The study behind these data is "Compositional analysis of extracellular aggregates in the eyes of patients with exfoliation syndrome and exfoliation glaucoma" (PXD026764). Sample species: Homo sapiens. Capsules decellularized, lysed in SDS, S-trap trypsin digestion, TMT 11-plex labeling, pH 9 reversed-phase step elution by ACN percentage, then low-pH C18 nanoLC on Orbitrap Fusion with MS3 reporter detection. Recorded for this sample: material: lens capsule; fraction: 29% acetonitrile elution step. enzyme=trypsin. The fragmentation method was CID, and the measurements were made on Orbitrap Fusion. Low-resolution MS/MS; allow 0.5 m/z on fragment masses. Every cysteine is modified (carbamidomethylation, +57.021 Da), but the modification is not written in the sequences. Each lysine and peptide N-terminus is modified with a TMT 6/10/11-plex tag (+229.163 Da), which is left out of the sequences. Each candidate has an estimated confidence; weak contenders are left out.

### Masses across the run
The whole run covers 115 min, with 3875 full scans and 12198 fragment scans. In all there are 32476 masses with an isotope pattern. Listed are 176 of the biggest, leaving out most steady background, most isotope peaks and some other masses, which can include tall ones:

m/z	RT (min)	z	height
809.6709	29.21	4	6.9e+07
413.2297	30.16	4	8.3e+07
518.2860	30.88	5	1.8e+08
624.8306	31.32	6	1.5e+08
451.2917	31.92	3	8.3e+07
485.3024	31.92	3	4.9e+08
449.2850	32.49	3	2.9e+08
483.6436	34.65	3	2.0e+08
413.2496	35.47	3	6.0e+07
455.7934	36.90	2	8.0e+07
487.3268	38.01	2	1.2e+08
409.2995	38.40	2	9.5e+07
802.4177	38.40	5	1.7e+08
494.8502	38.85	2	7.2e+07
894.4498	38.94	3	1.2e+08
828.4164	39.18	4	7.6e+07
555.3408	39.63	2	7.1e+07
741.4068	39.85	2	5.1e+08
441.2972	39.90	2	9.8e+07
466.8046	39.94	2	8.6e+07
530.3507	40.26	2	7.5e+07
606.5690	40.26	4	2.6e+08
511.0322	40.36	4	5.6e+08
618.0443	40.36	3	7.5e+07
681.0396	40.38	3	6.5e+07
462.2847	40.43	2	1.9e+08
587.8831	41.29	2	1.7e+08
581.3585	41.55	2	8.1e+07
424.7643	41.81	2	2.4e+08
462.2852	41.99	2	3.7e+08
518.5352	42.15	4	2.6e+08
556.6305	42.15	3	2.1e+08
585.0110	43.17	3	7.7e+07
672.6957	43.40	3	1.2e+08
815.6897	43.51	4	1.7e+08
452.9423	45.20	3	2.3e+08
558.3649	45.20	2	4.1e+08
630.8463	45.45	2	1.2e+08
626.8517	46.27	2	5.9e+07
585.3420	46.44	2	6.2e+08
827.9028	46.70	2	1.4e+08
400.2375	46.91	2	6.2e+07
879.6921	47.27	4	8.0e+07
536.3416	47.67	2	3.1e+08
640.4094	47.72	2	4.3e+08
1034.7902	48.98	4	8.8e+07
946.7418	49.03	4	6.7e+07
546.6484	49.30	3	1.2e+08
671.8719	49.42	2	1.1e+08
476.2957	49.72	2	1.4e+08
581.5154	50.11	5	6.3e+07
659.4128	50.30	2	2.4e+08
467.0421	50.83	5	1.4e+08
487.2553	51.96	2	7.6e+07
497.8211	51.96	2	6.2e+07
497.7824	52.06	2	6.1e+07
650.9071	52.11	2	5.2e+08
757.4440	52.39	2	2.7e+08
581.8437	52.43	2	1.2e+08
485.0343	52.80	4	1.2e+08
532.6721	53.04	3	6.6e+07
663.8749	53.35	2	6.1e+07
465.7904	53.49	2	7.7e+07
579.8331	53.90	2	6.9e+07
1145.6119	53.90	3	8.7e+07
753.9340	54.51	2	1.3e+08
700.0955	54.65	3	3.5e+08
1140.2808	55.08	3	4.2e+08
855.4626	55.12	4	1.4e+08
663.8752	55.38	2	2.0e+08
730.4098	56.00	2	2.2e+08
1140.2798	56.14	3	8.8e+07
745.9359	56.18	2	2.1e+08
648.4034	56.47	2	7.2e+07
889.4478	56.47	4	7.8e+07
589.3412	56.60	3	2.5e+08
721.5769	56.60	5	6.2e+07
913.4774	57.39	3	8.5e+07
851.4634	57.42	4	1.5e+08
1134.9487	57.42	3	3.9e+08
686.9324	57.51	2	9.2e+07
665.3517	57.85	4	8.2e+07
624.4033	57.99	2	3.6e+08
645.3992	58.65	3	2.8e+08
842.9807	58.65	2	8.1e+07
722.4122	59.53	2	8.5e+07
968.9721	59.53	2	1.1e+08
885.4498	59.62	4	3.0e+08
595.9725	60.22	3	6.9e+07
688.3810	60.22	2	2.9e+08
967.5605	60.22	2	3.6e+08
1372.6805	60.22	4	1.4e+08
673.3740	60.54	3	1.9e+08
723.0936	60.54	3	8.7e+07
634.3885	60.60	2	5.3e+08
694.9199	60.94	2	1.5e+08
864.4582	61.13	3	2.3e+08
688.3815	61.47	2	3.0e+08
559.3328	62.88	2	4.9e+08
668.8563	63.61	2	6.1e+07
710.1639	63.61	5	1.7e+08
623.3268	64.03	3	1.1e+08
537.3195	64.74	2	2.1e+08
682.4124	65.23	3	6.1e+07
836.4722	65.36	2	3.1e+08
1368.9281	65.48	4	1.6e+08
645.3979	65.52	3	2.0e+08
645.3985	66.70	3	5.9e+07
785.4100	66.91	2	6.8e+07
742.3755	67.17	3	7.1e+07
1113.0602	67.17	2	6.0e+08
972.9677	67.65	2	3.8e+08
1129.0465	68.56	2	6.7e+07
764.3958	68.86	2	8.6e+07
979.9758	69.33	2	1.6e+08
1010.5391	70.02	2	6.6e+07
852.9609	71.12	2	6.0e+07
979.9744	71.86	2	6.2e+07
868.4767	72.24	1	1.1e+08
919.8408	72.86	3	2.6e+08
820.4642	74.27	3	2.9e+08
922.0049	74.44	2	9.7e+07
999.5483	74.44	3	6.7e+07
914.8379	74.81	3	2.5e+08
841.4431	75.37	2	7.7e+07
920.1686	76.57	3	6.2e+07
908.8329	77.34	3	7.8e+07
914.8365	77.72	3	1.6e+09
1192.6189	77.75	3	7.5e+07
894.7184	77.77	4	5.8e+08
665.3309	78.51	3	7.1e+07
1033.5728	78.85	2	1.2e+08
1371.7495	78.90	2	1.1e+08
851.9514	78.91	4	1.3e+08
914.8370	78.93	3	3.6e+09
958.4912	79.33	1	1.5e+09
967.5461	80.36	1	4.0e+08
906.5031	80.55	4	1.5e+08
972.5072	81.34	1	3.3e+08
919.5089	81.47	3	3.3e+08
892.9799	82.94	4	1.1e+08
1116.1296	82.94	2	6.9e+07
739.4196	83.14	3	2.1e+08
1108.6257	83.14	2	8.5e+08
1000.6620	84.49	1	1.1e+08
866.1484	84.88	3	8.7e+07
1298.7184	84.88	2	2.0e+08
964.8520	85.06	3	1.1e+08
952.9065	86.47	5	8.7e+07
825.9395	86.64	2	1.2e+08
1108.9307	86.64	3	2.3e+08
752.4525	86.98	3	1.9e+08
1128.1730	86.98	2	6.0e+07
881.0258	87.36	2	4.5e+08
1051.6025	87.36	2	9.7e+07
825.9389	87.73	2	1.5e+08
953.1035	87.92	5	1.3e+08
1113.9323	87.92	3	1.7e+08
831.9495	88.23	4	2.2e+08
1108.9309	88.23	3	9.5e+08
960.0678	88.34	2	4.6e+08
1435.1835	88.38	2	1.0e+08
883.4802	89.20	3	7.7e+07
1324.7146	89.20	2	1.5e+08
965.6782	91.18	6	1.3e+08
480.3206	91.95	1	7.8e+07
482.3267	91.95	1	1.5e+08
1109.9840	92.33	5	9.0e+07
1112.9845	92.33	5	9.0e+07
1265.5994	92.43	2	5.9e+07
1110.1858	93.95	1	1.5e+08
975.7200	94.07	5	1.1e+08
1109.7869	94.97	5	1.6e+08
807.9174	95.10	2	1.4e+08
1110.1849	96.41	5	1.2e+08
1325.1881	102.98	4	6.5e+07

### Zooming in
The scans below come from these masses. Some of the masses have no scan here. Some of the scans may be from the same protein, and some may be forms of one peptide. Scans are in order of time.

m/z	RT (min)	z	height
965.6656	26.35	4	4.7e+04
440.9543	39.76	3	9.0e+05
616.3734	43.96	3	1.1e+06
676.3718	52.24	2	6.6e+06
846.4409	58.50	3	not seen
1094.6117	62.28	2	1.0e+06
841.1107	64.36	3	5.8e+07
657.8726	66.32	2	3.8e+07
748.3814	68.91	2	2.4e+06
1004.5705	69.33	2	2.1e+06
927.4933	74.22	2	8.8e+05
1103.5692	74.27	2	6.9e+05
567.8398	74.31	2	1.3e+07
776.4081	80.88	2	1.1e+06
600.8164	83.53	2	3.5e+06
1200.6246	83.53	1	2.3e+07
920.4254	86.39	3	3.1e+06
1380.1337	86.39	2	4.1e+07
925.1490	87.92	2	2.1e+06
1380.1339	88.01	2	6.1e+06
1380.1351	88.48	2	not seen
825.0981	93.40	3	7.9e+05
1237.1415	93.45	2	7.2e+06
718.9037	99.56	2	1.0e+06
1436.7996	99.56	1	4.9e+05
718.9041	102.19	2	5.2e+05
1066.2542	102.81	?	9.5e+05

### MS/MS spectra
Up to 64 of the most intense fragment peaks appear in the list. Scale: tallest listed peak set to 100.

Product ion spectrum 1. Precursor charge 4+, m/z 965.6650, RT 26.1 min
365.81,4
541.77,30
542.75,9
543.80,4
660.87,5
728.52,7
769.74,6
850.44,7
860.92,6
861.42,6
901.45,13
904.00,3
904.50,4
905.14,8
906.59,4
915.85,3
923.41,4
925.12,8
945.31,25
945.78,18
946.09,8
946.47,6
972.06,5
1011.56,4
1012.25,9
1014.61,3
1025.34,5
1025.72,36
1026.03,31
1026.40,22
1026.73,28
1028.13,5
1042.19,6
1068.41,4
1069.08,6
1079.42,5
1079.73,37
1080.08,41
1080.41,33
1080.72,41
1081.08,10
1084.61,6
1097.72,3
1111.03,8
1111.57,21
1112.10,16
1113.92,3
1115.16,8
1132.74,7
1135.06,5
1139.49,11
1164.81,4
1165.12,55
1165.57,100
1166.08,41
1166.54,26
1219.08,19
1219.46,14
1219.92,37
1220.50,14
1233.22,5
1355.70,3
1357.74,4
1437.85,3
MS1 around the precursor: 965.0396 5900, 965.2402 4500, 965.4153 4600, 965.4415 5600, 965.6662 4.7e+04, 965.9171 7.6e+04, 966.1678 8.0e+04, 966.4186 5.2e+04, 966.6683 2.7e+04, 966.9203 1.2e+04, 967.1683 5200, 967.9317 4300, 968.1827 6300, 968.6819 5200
Matches: none found

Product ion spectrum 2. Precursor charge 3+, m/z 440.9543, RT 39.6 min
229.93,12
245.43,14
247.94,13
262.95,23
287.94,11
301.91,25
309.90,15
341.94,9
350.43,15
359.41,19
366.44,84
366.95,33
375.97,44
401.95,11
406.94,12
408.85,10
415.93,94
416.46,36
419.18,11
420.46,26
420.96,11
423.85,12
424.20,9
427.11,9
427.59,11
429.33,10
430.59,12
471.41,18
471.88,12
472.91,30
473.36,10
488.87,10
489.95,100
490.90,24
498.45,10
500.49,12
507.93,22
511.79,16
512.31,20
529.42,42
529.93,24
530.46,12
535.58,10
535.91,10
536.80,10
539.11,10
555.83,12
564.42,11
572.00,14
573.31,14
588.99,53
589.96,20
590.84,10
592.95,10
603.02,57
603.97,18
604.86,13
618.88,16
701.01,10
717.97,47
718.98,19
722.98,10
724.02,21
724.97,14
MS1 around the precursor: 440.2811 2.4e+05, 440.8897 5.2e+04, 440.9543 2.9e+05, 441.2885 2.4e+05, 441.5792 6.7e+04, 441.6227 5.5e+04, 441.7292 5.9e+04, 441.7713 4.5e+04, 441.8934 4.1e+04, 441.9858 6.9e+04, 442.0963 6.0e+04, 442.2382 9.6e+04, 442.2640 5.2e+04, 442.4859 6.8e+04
Matches:
1) LM(+15.99)LSVRK - 45%
2) FLIERGK - 15%
Different peptides fit this precursor.
Annotation under the best match: y1 = 375.97, y5++ = 415.93, b2 or y6++ = 489.95, b3 = 603.02, b3 iso1 = 603.97

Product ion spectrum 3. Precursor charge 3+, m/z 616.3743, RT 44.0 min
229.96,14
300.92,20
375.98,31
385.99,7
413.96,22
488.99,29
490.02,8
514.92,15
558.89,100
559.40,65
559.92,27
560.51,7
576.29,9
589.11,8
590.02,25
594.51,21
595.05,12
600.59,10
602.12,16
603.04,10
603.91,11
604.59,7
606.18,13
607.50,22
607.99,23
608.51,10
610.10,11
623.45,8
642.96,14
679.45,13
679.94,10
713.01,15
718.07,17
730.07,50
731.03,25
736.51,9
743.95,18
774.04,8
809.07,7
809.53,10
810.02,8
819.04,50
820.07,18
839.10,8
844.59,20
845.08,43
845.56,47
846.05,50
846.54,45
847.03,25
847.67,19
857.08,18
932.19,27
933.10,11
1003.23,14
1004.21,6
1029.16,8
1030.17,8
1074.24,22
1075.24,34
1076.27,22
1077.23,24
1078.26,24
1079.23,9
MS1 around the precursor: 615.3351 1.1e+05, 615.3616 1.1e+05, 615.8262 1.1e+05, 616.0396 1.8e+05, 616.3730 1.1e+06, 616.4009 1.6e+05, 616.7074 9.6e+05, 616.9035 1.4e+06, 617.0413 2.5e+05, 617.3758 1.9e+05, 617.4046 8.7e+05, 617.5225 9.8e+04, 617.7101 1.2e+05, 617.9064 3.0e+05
Matches:
1) ACKPSDQILK - 98%
Source protein: Tumor necrosis factor receptor superfamily member 11B (TNFRSF11B, O00300)
Annotation: b1 = 300.92, y1 = 375.98, y2 = 488.99, y2 iso1 = 490.02, y7++ = 514.92, b6++ = 558.89, y3 = 602.12, precursor-H2O+++ = 610.10, b7++ = 623.45, b8++ = 679.45, y4 = 730.07, y4 iso1 = 731.03, b9++ = 736.51, y9++ = 774.04, y5 = 845.08, y6 = 932.19, y6 iso1 = 933.10, y7 = 1029.16

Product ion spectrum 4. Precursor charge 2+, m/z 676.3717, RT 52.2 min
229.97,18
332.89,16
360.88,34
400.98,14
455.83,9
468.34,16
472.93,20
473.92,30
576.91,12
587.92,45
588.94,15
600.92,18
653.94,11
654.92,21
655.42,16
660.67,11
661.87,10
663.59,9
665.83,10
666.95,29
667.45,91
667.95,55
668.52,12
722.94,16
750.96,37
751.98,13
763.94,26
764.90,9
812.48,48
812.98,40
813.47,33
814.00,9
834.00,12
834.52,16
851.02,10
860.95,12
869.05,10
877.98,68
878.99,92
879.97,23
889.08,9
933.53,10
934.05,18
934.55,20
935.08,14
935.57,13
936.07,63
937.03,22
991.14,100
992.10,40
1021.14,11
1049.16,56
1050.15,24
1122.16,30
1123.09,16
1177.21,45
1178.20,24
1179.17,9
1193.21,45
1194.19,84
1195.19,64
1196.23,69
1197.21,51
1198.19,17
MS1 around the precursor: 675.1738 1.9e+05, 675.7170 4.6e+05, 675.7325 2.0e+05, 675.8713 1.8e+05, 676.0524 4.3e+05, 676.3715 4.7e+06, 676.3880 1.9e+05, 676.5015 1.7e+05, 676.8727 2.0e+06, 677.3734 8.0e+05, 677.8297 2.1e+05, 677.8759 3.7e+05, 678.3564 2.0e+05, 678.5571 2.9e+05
Matches:
1) MLNYQGLQR - 99%
Source protein: Galactocerebrosidase (GALC, P54803)
Annotation: a1 = 332.89, b1 = 360.88, b2-H2O or y4-NH3 = 455.83, y4 = 472.93, b2 = 473.92, b3 = 587.92, b3 iso1 = 588.94, y5 = 600.92, precursor-H2O++ = 667.45, precursor-NH3++ = 667.95, b4 = 750.96, b4 iso1 = 751.98, y6 = 763.94, y6 iso1 = 764.90, y7 = 877.98, b5 = 878.99, b5 iso1 = 879.97, b6 = 936.07, b6 iso1 = 937.03, y8 = 991.14, y8 iso1 = 992.10, b7 = 1049.16, b7 iso1 = 1050.15, b8 = 1177.21, b8 iso1 = 1178.20

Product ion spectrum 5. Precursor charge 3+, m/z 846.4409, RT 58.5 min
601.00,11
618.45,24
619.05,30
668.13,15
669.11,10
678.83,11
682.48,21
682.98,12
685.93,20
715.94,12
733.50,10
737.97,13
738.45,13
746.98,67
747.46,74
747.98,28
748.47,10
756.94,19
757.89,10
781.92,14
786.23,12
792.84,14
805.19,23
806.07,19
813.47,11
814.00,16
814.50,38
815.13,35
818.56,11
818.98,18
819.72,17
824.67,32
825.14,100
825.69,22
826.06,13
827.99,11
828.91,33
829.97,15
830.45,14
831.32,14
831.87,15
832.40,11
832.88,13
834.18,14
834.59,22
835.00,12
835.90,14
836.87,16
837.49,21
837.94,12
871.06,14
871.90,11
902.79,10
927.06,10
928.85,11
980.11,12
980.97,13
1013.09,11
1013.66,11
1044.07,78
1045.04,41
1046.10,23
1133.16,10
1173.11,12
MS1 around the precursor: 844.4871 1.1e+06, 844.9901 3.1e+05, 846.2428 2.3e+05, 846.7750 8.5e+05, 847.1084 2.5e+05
Matches: unknown

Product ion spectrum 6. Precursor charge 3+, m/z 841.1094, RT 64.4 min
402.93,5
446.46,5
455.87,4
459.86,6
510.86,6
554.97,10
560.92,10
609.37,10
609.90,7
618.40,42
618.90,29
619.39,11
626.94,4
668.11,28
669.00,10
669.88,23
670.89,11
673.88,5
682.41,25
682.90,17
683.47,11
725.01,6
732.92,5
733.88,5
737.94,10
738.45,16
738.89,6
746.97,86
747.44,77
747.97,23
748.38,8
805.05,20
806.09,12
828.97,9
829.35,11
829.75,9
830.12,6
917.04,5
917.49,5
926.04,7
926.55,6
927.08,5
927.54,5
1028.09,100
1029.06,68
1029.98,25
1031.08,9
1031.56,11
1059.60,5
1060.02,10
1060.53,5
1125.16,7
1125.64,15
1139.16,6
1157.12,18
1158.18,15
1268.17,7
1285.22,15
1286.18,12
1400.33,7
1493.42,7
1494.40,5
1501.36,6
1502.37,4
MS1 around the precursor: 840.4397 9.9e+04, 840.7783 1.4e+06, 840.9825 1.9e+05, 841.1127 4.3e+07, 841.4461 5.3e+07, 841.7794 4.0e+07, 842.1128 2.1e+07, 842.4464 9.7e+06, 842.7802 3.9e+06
Matches:
1) LLVLHSQTDQEPTCPLGMPR - 99%
Source protein: Collagen alpha-4(IV) chain (COL4A4, P53420)
Annotation: b6++ = 446.46, b2 = 455.87, y4 = 459.86, b3 or y5-H2O = 554.97, b8++ = 560.92, y16+++ or b9++ = 618.40, b4 = 668.11, b4 iso1 = 669.00, y6 = 669.88, y6 iso1 = 670.89, b10++ = 682.41, b11++ = 746.97, b14++ = 926.04, y9 = 1028.09, y9 iso1 = 1029.06, b16++ = 1031.56, b17++ = 1060.02, b18++ = 1125.64, y10-H2O = 1139.16, y10 = 1157.12, y10 iso1 = 1158.18, y11 = 1285.22, y11 iso1 = 1286.18, y12 = 1400.33, b11 = 1493.42, b11 iso1 = 1494.40, y13 = 1501.36, y13 iso1 = 1502.37

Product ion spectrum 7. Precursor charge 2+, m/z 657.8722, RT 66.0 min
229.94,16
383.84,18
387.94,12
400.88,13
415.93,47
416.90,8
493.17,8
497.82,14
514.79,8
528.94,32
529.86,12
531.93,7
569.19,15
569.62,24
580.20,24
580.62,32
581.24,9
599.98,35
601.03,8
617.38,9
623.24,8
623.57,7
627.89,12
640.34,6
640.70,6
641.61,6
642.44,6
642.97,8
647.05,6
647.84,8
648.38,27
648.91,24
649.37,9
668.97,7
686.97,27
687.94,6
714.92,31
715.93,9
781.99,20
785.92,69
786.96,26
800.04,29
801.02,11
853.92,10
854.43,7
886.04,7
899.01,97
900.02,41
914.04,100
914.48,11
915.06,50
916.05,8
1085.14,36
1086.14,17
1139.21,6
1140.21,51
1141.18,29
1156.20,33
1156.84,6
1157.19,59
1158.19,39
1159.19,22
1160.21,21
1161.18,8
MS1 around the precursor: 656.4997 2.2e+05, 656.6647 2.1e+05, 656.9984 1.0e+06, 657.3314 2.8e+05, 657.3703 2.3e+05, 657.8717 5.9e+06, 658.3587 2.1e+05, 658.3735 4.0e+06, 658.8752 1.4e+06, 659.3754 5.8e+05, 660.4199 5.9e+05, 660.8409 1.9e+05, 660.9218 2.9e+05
Matches:
1) WLASLNPER - 99%
Source protein: Collagen alpha-3(IV) chain (COL4A3, Q01955)
Annotation: y3-NH3 = 383.84, a1 = 387.94, y3 = 400.88, b1 = 415.93, b1 iso1 = 416.90, y4-NH3 = 497.82, y4 = 514.79, b2 = 528.94, b2 iso1 = 529.86, b3 = 599.98, b3 iso1 = 601.03, y5 = 627.89, precursor-H2O++ = 648.38, b4-H2O = 668.97, b4 = 686.97, b4 iso1 = 687.94, y6 = 714.92, y6 iso1 = 715.93, b5-H2O = 781.99, y7 = 785.92, y7 iso1 = 786.96, b5 = 800.04, b5 iso1 = 801.02, a6 = 886.04, y8 = 899.01, y8 iso1 = 900.02, b6 = 914.04, b8 = 1140.21, b8 iso1 = 1141.18

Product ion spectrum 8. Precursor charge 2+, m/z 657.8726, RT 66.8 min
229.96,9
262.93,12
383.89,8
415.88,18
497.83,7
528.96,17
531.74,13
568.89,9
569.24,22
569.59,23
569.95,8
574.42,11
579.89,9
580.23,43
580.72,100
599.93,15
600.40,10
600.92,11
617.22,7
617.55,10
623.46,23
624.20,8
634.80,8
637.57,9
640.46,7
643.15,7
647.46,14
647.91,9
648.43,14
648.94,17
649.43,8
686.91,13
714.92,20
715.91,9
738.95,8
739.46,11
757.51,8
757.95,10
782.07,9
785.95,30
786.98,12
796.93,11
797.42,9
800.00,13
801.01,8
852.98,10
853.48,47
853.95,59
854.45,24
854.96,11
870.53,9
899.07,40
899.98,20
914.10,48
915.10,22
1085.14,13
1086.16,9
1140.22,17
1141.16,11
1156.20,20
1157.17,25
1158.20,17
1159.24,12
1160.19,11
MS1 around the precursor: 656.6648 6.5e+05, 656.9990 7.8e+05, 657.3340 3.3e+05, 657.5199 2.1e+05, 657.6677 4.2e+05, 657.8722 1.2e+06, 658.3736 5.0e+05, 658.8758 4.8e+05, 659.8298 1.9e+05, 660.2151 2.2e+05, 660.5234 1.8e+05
Same precursor as scan 7. The peaks in common include that scan's b3, b4, b5, b6, b8, y6, y7 and y8.
Matches:
1) WLASLNPER - 99%
Source protein: Collagen alpha-3(IV) chain (COL4A3, Q01955)
Annotation: b1 = 415.88, y4-NH3 = 497.83, b2 = 528.96, b3 = 599.93, precursor-H2O++ = 648.43, b4 = 686.91, y6 = 714.92, y6 iso1 = 715.91, b5-H2O = 782.07, y7 = 785.95, y7 iso1 = 786.98, b5 = 800.00, b5 iso1 = 801.01, y8 = 899.07, y8 iso1 = 899.98, b6 = 914.10, b6 iso1 = 915.10, b8 = 1140.22, b8 iso1 = 1141.16

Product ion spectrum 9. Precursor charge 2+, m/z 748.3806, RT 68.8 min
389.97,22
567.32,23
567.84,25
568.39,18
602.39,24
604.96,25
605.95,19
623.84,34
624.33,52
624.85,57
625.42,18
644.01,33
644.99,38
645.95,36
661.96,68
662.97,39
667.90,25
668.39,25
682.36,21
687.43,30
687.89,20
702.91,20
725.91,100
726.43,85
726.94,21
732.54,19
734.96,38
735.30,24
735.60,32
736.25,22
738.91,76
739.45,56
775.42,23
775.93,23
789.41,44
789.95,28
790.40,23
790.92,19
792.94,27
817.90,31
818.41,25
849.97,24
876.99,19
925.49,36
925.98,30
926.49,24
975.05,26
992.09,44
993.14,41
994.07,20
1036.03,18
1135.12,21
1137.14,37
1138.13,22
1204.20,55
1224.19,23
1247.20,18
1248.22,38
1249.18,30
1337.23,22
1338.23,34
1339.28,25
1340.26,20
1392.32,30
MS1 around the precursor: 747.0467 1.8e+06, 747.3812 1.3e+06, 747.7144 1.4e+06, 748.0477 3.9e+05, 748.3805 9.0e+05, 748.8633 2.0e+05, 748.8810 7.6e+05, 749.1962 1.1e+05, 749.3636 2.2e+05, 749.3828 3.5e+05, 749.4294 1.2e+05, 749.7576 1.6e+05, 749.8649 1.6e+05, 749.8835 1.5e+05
Matches:
1) ETWFWSGTPR - 40%
Source protein: Lysyl oxidase homolog 4 (LOXL4, Q96JB6), if the peptide is right
Annotation: precursor-H2O++ = 739.45, b4-H2O = 775.42

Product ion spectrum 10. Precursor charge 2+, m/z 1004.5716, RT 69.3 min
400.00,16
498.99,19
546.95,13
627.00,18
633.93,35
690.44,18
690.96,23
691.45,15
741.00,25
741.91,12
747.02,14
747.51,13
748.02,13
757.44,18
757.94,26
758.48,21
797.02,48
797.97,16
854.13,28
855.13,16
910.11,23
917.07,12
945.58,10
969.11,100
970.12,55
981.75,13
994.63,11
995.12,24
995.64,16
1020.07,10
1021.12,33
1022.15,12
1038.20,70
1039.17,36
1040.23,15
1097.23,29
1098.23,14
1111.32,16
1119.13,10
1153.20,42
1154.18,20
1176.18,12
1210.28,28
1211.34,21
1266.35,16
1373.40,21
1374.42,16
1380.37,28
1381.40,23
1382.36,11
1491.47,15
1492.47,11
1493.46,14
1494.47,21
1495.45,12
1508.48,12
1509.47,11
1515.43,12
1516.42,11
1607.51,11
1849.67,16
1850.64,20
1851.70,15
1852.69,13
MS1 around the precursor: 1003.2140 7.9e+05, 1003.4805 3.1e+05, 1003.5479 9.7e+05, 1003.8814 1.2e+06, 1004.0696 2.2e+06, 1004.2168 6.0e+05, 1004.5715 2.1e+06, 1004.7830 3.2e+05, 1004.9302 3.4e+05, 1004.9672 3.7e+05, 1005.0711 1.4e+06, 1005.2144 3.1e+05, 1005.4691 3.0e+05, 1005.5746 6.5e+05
Matches:
1) GLVQNIDQLYSGGGK at M+1 - 99%
Source protein: A disintegrin and metalloproteinase with thrombospondin motifs 5 (ADAMTS5, Q9UNA0)
Annotation: b2 = 400.00, b3 = 498.99, y4 = 546.95, b4 = 627.00, y5 = 633.93, y11++ = 690.44, b5 = 741.00, b5 iso1 = 741.91, y6 = 797.02, y6 iso1 = 797.97, b6 = 854.13, b6 iso1 = 855.13, y7 = 910.11, b7 = 969.11, b7 iso1 = 970.12, precursor-H2O++ = 994.63, y8 = 1038.20, y8 iso1 = 1039.17, b8 = 1097.23, b8 iso1 = 1098.23, y9 = 1153.20, y9 iso1 = 1154.18, b9 = 1210.28, b9 iso1 = 1211.34, y10 = 1266.35, b10 = 1373.40, b10 iso1 = 1374.42, y11 = 1380.37, y11 iso1 = 1381.40, y12 = 1508.48, y12 iso1 = 1509.47, y13 = 1607.51

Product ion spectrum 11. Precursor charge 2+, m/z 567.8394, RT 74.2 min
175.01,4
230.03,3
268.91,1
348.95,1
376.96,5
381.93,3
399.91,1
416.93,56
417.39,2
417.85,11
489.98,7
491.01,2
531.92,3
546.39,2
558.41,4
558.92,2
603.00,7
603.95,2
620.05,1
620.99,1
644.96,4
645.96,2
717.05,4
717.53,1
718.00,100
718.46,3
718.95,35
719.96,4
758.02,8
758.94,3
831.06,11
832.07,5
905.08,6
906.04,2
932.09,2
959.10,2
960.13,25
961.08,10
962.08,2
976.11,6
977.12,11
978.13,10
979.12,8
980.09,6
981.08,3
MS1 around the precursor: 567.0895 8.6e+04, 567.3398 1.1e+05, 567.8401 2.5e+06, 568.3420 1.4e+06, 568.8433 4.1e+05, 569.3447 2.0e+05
Matches:
1) FLLDLER - 98%
Source protein: A disintegrin and metalloproteinase with thrombospondin motifs 5 (ADAMTS5, Q9UNA0)
Annotation: y1 = 175.01, b1 = 376.96, y3 = 416.93, b2 = 489.98, b2 iso1 = 491.01, y4 = 531.92, precursor-H2O++ = 558.41, b3 = 603.00, b3 iso1 = 603.95, y5 = 644.96, y5 iso1 = 645.96, b4 = 718.00, y6 = 758.02, y6 iso1 = 758.94, b5 = 831.06, b5 iso1 = 832.07, b6 = 960.13, b6 iso1 = 961.08

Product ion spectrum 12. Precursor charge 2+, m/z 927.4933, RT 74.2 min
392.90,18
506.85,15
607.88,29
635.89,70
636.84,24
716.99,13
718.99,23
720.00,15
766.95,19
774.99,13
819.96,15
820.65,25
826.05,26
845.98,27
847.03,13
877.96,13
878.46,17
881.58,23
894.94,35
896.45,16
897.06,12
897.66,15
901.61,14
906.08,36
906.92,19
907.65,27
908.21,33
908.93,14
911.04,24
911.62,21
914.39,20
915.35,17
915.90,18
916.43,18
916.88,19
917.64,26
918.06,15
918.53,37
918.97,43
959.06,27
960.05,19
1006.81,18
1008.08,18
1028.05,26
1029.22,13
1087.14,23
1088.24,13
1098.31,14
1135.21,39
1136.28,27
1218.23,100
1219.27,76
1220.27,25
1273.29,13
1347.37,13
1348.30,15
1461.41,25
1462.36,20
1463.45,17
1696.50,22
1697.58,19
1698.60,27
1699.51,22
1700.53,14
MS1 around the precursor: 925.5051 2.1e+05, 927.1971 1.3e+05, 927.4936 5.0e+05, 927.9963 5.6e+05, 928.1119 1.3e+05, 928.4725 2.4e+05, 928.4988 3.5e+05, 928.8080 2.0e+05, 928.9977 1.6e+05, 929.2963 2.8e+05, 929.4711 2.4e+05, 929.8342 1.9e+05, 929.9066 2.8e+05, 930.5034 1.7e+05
Matches:
1) YNEPLLQSVCVFR - 90%
Source protein: Four-jointed box protein 1 (FJX1, Q86VR8)
Annotation: b1 = 392.90, b2 = 506.85, a3 = 607.88, b3 = 635.89, b3 iso1 = 636.84, y6 = 766.95, b5 = 845.98, b5 iso1 = 847.03, y7-NH3 = 877.96, precursor-H2O++ = 918.53, precursor-NH3++ = 918.97, b6 = 959.06, b6 iso1 = 960.05, y8 = 1008.08, b7 = 1087.14, b7 iso1 = 1088.24, y10 = 1218.23, y10 iso1 = 1219.27, b9 = 1273.29, y11 = 1347.37, y12 = 1461.41, y12 iso1 = 1462.36

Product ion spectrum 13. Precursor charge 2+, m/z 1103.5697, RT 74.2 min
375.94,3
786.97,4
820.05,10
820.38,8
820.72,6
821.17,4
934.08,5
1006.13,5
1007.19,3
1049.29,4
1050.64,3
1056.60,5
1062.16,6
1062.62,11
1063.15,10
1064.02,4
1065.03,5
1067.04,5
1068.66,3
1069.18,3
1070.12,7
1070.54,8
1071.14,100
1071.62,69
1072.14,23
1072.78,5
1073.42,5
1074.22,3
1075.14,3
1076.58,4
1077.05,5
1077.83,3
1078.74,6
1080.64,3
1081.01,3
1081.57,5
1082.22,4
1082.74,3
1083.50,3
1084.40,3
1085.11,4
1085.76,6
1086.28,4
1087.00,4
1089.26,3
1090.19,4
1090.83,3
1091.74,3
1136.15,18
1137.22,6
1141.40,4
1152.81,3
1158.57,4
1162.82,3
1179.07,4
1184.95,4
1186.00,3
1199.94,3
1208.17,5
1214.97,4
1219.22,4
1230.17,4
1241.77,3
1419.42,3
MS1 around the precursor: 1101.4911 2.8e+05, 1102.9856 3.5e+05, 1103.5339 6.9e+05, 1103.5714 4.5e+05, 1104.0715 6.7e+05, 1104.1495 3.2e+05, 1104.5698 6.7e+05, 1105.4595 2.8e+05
Matches:
1) MALNQFSDM(+15.99)SFAEIK - 60%
Source protein: Pro-cathepsin H (CTSH, P09668), if the peptide is right
Annotation: y1 = 375.94, b5 = 786.97, b6 = 934.08, y7 = 1070.12, b8 = 1136.15, b8 iso1 = 1137.22, y10 = 1419.42

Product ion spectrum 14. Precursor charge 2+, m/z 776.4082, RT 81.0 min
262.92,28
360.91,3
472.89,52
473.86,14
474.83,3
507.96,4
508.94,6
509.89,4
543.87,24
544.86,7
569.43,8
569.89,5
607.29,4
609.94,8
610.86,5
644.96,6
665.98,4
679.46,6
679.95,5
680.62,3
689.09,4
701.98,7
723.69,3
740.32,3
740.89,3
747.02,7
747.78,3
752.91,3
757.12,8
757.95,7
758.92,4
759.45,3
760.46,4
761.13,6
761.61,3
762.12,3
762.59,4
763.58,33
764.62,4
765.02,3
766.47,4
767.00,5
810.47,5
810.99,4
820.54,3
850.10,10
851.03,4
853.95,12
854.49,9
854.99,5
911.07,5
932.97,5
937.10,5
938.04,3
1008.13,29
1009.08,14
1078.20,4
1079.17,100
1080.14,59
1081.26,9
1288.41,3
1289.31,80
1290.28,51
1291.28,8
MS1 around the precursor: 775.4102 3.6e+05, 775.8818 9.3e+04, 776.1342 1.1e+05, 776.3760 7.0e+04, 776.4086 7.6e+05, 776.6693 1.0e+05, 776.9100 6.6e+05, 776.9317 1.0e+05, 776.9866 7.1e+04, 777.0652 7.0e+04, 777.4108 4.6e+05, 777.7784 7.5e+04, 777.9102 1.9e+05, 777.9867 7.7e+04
Matches:
1) SYWLASAAPLP(+15.99)M - 55%
2) SYWLASAAPLPM(+15.99) - 30%
The fragments leave the site open.
Source protein: Collagen alpha-4(IV) chain (COL4A4, P53420)
Annotation under the best match: y2 = 262.92, y4 = 472.89, y4 iso1 = 473.86, y5 = 543.87, y5 iso1 = 544.86, b3 = 665.98, y7 = 701.98, b4-H2O = 761.13, b5 = 850.10, b5 iso1 = 851.03, b6 = 937.10, b6 iso1 = 938.04, b7 = 1008.13, b7 iso1 = 1009.08, b8 = 1079.17, b8 iso1 = 1080.14, b10 = 1289.31, b10 iso1 = 1290.28

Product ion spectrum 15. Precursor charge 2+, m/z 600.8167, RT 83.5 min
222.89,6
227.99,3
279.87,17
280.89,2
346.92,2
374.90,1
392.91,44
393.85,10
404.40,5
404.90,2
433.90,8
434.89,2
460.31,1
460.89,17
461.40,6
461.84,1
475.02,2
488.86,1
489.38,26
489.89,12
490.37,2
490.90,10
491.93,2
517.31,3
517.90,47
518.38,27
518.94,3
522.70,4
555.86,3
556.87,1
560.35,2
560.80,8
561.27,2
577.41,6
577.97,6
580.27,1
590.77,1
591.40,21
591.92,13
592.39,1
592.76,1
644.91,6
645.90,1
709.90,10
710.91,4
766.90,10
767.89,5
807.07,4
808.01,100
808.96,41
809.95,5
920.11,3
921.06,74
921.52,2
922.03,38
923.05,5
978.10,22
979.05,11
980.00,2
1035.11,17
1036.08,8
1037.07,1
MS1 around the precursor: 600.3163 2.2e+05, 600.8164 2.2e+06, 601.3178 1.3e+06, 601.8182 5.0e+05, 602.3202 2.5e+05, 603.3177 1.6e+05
Matches:
1) GFGPGYLGGF - 99%
Source protein: Collagen alpha-4(IV) chain (COL4A4, P53420)
Annotation: y2 = 222.89, y3 = 279.87, y4 = 392.91, y4 iso1 = 393.85, b2 = 433.90, b2 iso1 = 434.89, y5 = 555.86, y5 iso1 = 556.87, precursor-H2O++ = 591.40, b5 = 644.91, b5 iso1 = 645.90, y7 = 709.90, y7 iso1 = 710.91, y8 = 766.90, y8 iso1 = 767.89, b6 = 808.01, b6 iso1 = 808.96, b7 = 921.06, b8 = 978.10, b8 iso1 = 979.05, b9 = 1035.11, b9 iso1 = 1036.08

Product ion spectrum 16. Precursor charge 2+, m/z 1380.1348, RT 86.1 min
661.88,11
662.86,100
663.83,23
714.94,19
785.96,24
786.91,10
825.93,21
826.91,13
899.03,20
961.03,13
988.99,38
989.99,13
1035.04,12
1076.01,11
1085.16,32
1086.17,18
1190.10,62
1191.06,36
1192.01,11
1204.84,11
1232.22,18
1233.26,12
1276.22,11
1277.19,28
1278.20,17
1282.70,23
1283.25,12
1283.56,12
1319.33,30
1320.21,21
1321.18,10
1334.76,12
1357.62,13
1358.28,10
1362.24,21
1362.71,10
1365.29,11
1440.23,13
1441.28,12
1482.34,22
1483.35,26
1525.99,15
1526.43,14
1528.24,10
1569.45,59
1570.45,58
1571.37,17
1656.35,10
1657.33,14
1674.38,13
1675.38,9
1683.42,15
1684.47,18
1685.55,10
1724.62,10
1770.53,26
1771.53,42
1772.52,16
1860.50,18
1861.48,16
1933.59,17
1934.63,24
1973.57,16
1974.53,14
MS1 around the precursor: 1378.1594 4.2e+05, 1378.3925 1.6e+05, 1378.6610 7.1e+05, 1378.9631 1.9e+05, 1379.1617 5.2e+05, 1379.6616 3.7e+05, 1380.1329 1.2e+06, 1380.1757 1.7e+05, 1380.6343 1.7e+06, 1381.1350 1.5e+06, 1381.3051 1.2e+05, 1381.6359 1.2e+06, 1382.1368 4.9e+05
Relative to scan 8, the neutral mass is about 1444.52 Da heavier. Shared peaks include scan 8's y6, y7 and y8. Moved by the same mass: scan 8's b1 to 1860.50 (b13 here), b2 to 1973.57 (b14 here).
Matches:
1) GTCN(+0.98)YYSNSYSFWLASLNPER - 85%
2) GTCNYYSN(+0.98)SYSFWLASLNPER - 5%
The fragments leave the site open.
Source protein: Collagen alpha-3(IV) chain (COL4A3, Q01955)
Annotation under the best match: b4 = 662.86, b4 iso1 = 663.83, y6 = 714.94, y7 = 785.96, y7 iso1 = 786.91, b5 = 825.93, b5 iso1 = 826.91, y8 = 899.03, a6 = 961.03, b6 = 988.99, b6 iso1 = 989.99, b7 = 1076.01, y9 = 1085.16, y9 iso1 = 1086.17, b8 = 1190.10, b8 iso1 = 1191.06, y10 = 1232.22, y10 iso1 = 1233.26, b9 = 1277.19, b9 iso1 = 1278.20, y11 = 1319.33, y11 iso1 = 1320.21, b10 = 1440.23, b10 iso1 = 1441.28, y12 = 1482.34, y12 iso1 = 1483.35, y13 = 1569.45, y13 iso1 = 1570.45, b12-H2O = 1656.35, b12-NH3 = 1657.33, b12 = 1674.38, b12 iso1 = 1675.38, y14 = 1683.42, y14 iso1 = 1684.47, y15 = 1770.53, b13 = 1860.50, b13 iso1 = 1861.48, y16 = 1933.59, y16 iso1 = 1934.63, b14 = 1973.57, b14 iso1 = 1974.53

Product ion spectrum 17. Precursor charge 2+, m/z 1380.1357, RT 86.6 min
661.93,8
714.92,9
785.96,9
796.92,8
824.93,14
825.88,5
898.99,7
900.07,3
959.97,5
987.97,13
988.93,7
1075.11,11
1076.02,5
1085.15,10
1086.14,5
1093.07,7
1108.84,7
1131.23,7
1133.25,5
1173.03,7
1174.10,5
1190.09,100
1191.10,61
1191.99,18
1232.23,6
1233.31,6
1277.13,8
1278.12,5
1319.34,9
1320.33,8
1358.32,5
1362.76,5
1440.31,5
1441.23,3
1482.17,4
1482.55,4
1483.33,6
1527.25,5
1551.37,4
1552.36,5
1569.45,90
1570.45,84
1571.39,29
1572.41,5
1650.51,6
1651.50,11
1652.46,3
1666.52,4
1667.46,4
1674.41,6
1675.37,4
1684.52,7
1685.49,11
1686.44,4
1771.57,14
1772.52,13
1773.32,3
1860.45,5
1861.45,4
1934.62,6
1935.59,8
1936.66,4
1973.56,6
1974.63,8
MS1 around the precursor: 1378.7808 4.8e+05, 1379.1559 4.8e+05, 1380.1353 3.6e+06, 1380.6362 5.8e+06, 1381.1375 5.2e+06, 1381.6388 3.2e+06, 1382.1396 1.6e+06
Same precursor as scan 16. A modification may sit on another residue here, which would move the fragments between the two sites. The peaks in common include that scan's b14, y6, y7, y9, y10, y11, y12 and y13.
Matches:
1) GTCNYYSN(+0.98)SYSFWLASLNPER - 99%
Source protein: Collagen alpha-3(IV) chain (COL4A3, Q01955)
Annotation: b4 = 661.93, y6 = 714.92, y7 = 785.96, a5 = 796.92, b5 = 824.93, b5 iso1 = 825.88, a6 = 959.97, b6 = 987.97, b6 iso1 = 988.93, b7 = 1075.11, b7 iso1 = 1076.02, y9 = 1085.15, y9 iso1 = 1086.14, b8-NH3 = 1173.03, b8-NH3 iso1 = 1174.10, b8 = 1190.09, b8 iso1 = 1191.10, y10 = 1232.23, b9 = 1277.13, b9 iso1 = 1278.12, y11 = 1319.34, y11 iso1 = 1320.33, b10 = 1440.31, b10 iso1 = 1441.23, y12 = 1482.55, b11 = 1527.25, y13-H2O = 1551.37, y13-NH3 = 1552.36, y13 = 1569.45, y13 iso1 = 1570.45, y14-H2O = 1666.52, b12 = 1674.41, b12 iso1 = 1675.37, y14 = 1684.52, y15 = 1771.57, y15 iso1 = 1772.52, b13 = 1860.45, b13 iso1 = 1861.45, y16 = 1934.62, y16 iso1 = 1935.59, b14 = 1973.56, b14 iso1 = 1974.63

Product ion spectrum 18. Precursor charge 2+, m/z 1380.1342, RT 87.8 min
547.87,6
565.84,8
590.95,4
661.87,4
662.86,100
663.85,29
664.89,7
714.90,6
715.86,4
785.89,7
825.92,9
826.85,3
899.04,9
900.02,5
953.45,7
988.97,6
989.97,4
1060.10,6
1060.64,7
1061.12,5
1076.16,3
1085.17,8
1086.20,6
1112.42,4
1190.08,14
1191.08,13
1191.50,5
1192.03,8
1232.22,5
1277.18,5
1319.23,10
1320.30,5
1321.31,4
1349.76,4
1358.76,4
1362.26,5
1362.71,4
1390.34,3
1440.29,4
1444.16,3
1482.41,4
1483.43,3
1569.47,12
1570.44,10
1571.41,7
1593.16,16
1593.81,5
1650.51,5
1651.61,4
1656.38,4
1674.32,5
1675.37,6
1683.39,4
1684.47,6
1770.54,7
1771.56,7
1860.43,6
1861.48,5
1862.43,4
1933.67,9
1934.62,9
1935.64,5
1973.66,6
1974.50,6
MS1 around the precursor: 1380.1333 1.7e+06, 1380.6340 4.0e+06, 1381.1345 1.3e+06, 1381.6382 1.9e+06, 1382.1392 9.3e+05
The same precursor as scan 16, but 2 min later. The peaks in common include that scan's y9, y10, y11, y12, y13, y14, y15 and y16.
Matches:
1) GTCN(+0.98)YYSNSYSFWLASLNPER - 80%
2) GTCNYYSN(+0.98)SYSFWLASLNPER - 15%
The fragments leave the site open.
Source protein: Collagen alpha-3(IV) chain (COL4A3, Q01955)
Annotation under the best match: b3 = 547.87, b4 = 662.86, b4 iso1 = 663.85, y6 = 714.90, b5 = 825.92, b5 iso1 = 826.85, y8 = 899.04, y8 iso1 = 900.02, b6 = 988.97, b6 iso1 = 989.97, b7 = 1076.16, y9 = 1085.17, y9 iso1 = 1086.20, b8 = 1190.08, y10 = 1232.22, b9 = 1277.18, y11 = 1319.23, y11 iso1 = 1320.30, b10 = 1440.29, y12 = 1482.41, y12 iso1 = 1483.43, y13 = 1569.47, y13 iso1 = 1570.44, b12-H2O = 1656.38, b12 = 1674.32, b12 iso1 = 1675.37, y14 = 1683.39, y15 = 1770.54, y15 iso1 = 1771.56, b13 = 1860.43, b13 iso1 = 1861.48, y16 = 1933.67, y16 iso1 = 1934.62, b14 = 1973.66, b14 iso1 = 1974.50

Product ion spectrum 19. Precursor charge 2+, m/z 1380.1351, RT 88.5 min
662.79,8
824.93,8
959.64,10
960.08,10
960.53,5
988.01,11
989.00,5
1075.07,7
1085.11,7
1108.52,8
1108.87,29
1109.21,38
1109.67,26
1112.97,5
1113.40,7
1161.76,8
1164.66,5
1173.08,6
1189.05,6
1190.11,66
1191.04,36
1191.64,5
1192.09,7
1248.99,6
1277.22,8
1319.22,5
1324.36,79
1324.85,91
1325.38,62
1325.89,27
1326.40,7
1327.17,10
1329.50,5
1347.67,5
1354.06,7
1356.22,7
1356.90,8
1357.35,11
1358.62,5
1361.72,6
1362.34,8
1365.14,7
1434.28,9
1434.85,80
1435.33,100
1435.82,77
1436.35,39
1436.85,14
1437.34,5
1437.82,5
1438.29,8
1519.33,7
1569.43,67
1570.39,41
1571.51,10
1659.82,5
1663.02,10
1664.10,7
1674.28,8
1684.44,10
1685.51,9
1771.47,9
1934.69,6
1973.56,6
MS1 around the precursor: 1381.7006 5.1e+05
Matches:
1) GTCNYYSN(+0.98)SYSFWLASLNPER - 30%
Source protein: Collagen alpha-3(IV) chain (COL4A3, Q01955), if the peptide is right
Annotation: b5 = 824.93, a6 = 960.08, b6 = 988.01, b6 iso1 = 989.00, b7 = 1075.07, y9 = 1085.11, b8-NH3 = 1173.08, b8 = 1190.11, b8 iso1 = 1191.04, b9 = 1277.22, y11 = 1319.22, y13 = 1569.43, y13 iso1 = 1570.39, b12 = 1674.28, y14 = 1684.44, y14 iso1 = 1685.51, y15 = 1771.47, y16 = 1934.69, b14 = 1973.56

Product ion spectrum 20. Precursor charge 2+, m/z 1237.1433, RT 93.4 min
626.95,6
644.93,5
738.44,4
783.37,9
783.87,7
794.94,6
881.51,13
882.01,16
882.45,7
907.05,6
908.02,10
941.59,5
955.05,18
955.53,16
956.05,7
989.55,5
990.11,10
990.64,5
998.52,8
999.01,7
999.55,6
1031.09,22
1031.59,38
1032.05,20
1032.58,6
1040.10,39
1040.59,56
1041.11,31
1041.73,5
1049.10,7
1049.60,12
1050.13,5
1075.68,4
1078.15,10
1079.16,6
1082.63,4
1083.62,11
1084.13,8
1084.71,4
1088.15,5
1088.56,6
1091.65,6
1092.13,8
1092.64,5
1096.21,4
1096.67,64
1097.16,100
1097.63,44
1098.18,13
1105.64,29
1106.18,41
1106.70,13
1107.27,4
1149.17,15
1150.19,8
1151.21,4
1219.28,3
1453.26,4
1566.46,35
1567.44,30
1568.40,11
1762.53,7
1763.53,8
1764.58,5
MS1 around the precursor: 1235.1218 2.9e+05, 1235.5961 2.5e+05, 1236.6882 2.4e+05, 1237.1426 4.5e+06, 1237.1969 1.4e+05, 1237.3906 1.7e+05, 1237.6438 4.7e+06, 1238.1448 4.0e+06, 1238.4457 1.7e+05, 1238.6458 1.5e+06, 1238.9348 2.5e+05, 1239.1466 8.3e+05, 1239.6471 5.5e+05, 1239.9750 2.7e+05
Matches:
1) AHNQDLGLAGSCLPVFSTLPF - 99%
Source protein: Collagen alpha-4(IV) chain (COL4A4, P53420)
Annotation: b5 = 794.94, b15++ = 882.01, y8 = 907.05, b6 = 908.02, b16++ = 955.53, b8 = 1078.15, b8 iso1 = 1079.16, b19++ = 1106.18, b9 = 1149.17, b9 iso1 = 1150.19, b12 = 1453.26, b13 = 1566.46, b13 iso1 = 1567.44, b15 = 1762.53, b15 iso1 = 1763.53

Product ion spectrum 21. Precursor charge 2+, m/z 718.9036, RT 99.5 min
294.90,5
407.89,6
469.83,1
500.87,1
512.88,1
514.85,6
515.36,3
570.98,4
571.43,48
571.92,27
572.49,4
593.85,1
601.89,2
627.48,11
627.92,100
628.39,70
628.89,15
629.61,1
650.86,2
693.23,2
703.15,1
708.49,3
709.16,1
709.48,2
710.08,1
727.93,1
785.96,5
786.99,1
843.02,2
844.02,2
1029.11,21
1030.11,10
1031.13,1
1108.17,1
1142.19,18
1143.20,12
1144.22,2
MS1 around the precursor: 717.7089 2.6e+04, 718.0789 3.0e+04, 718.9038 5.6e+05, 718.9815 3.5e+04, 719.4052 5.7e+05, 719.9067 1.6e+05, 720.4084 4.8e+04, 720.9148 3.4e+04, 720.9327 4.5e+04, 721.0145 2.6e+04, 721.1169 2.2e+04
Matches:
1) VTGDLAGWIIY - 85%
Source protein: Galactocerebrosidase (GALC, P54803)
Annotation: y2 = 294.90, y3 = 407.89, b6 = 785.96, b6 iso1 = 786.99, b7 = 843.02, b8 = 1029.11, b8 iso1 = 1030.11, b9 = 1142.19, b9 iso1 = 1143.20

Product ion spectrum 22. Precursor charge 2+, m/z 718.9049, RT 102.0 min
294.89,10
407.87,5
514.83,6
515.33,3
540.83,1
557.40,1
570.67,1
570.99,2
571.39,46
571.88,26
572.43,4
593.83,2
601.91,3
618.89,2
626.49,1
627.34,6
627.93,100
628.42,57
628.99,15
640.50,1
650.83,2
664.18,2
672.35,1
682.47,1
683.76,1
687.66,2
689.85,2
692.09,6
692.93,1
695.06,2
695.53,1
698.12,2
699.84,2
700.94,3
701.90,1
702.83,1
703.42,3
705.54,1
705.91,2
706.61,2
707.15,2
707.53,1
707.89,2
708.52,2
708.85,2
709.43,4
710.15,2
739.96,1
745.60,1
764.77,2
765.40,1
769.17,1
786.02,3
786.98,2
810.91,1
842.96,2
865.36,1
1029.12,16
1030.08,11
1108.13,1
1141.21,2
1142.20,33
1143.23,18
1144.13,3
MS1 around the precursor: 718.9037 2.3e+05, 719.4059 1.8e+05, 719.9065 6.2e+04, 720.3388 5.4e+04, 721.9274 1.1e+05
The same precursor as scan 21, but 3 min later. Shared peaks include that scan's b6, b8, b9, y2 and y3.
Matches:
1) VTGDLAGWIIY - 55%
Source protein: Galactocerebrosidase (GALC, P54803), if the peptide is right
Annotation: y2 = 294.89, y3 = 407.87, b4 = 601.91, precursor-H2O++ = 709.43, b6 = 786.02, b6 iso1 = 786.98, b8 = 1029.12, b8 iso1 = 1030.08, b9 = 1142.20, b9 iso1 = 1143.23

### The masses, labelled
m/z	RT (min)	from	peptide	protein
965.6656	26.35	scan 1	unlabelled	-
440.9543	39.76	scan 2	LM(+15.99)LSVRK (only a guess)	-
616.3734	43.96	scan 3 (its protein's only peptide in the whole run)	ACKPSDQILK	TNFRSF11B (rests on one peptide)
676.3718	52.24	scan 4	MLNYQGLQR	GALC
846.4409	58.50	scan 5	unlabelled	-
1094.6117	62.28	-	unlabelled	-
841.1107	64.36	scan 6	LLVLHSQTDQEPTCPLGMPR	COL4A4
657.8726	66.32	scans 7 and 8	WLASLNPER	COL4A3
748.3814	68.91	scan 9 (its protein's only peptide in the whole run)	ETWFWSGTPR (only a guess)	LOXL4, if the peptide is right (rests on one peptide)
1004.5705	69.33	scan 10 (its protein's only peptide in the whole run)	GLVQNIDQLYSGGGK at M+1	ADAMTS5 (rests on one peptide)
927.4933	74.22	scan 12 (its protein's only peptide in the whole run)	YNEPLLQSVCVFR	FJX1 (rests on one peptide)
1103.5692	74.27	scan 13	MALNQFSDM(+15.99)SFAEIK (uncertain)	CTSH, if the peptide is right
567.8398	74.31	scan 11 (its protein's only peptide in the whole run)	FLLDLER	ADAMTS5 (rests on one peptide)
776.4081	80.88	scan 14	SYWLASAAPLP(+15.99)M (site uncertain)	COL4A4
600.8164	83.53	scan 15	GFGPGYLGGF	COL4A4
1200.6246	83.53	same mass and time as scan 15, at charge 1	GFGPGYLGGF	COL4A4
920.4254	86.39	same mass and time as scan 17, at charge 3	GTCNYYSN(+0.98)SYSFWLASLNPER	COL4A3
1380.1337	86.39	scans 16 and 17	GTCNYYSN(+0.98)SYSFWLASLNPER	COL4A3
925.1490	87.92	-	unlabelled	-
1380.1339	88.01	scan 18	GTCN(+0.98)YYSNSYSFWLASLNPER (site uncertain)	COL4A3
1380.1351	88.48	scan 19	GTCNYYSN(+0.98)SYSFWLASLNPER (only a guess)	COL4A3, if the peptide is right
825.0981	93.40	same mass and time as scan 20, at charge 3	AHNQDLGLAGSCLPVFSTLPF	COL4A4
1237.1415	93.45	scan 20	AHNQDLGLAGSCLPVFSTLPF	COL4A4
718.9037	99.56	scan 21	VTGDLAGWIIY	GALC
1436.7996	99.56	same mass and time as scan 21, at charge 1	VTGDLAGWIIY	GALC
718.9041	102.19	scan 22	VTGDLAGWIIY (uncertain)	GALC, if the peptide is right
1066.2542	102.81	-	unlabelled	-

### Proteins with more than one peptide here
- Scans 4 and 21: 2 peptides of Galactocerebrosidase (GALC, P54803). These scans cover residues 212-220 and 607-617 of its 685 residues. Scan 22 may belong here too.
- Scans 6, 14, 15 and 20: 4 peptides of Collagen alpha-4(IV) chain (COL4A4, P53420). These scans cover residues 1457-1486, 1502-1522 and 1540-1551 of its 1690 residues.
- Scans 7, 8, 16, 17 and 18: 2 peptides of Collagen alpha-3(IV) chain (COL4A3, Q01955). These scans cover residues 1620-1640 of its 1670 residues. Scan 19 may belong here too.
- Scans 10 and 11: 2 peptides of A disintegrin and metalloproteinase with thrombospondin motifs 5 (ADAMTS5, Q9UNA0). These scans cover residues 72-86 and 98-104 of its 930 residues.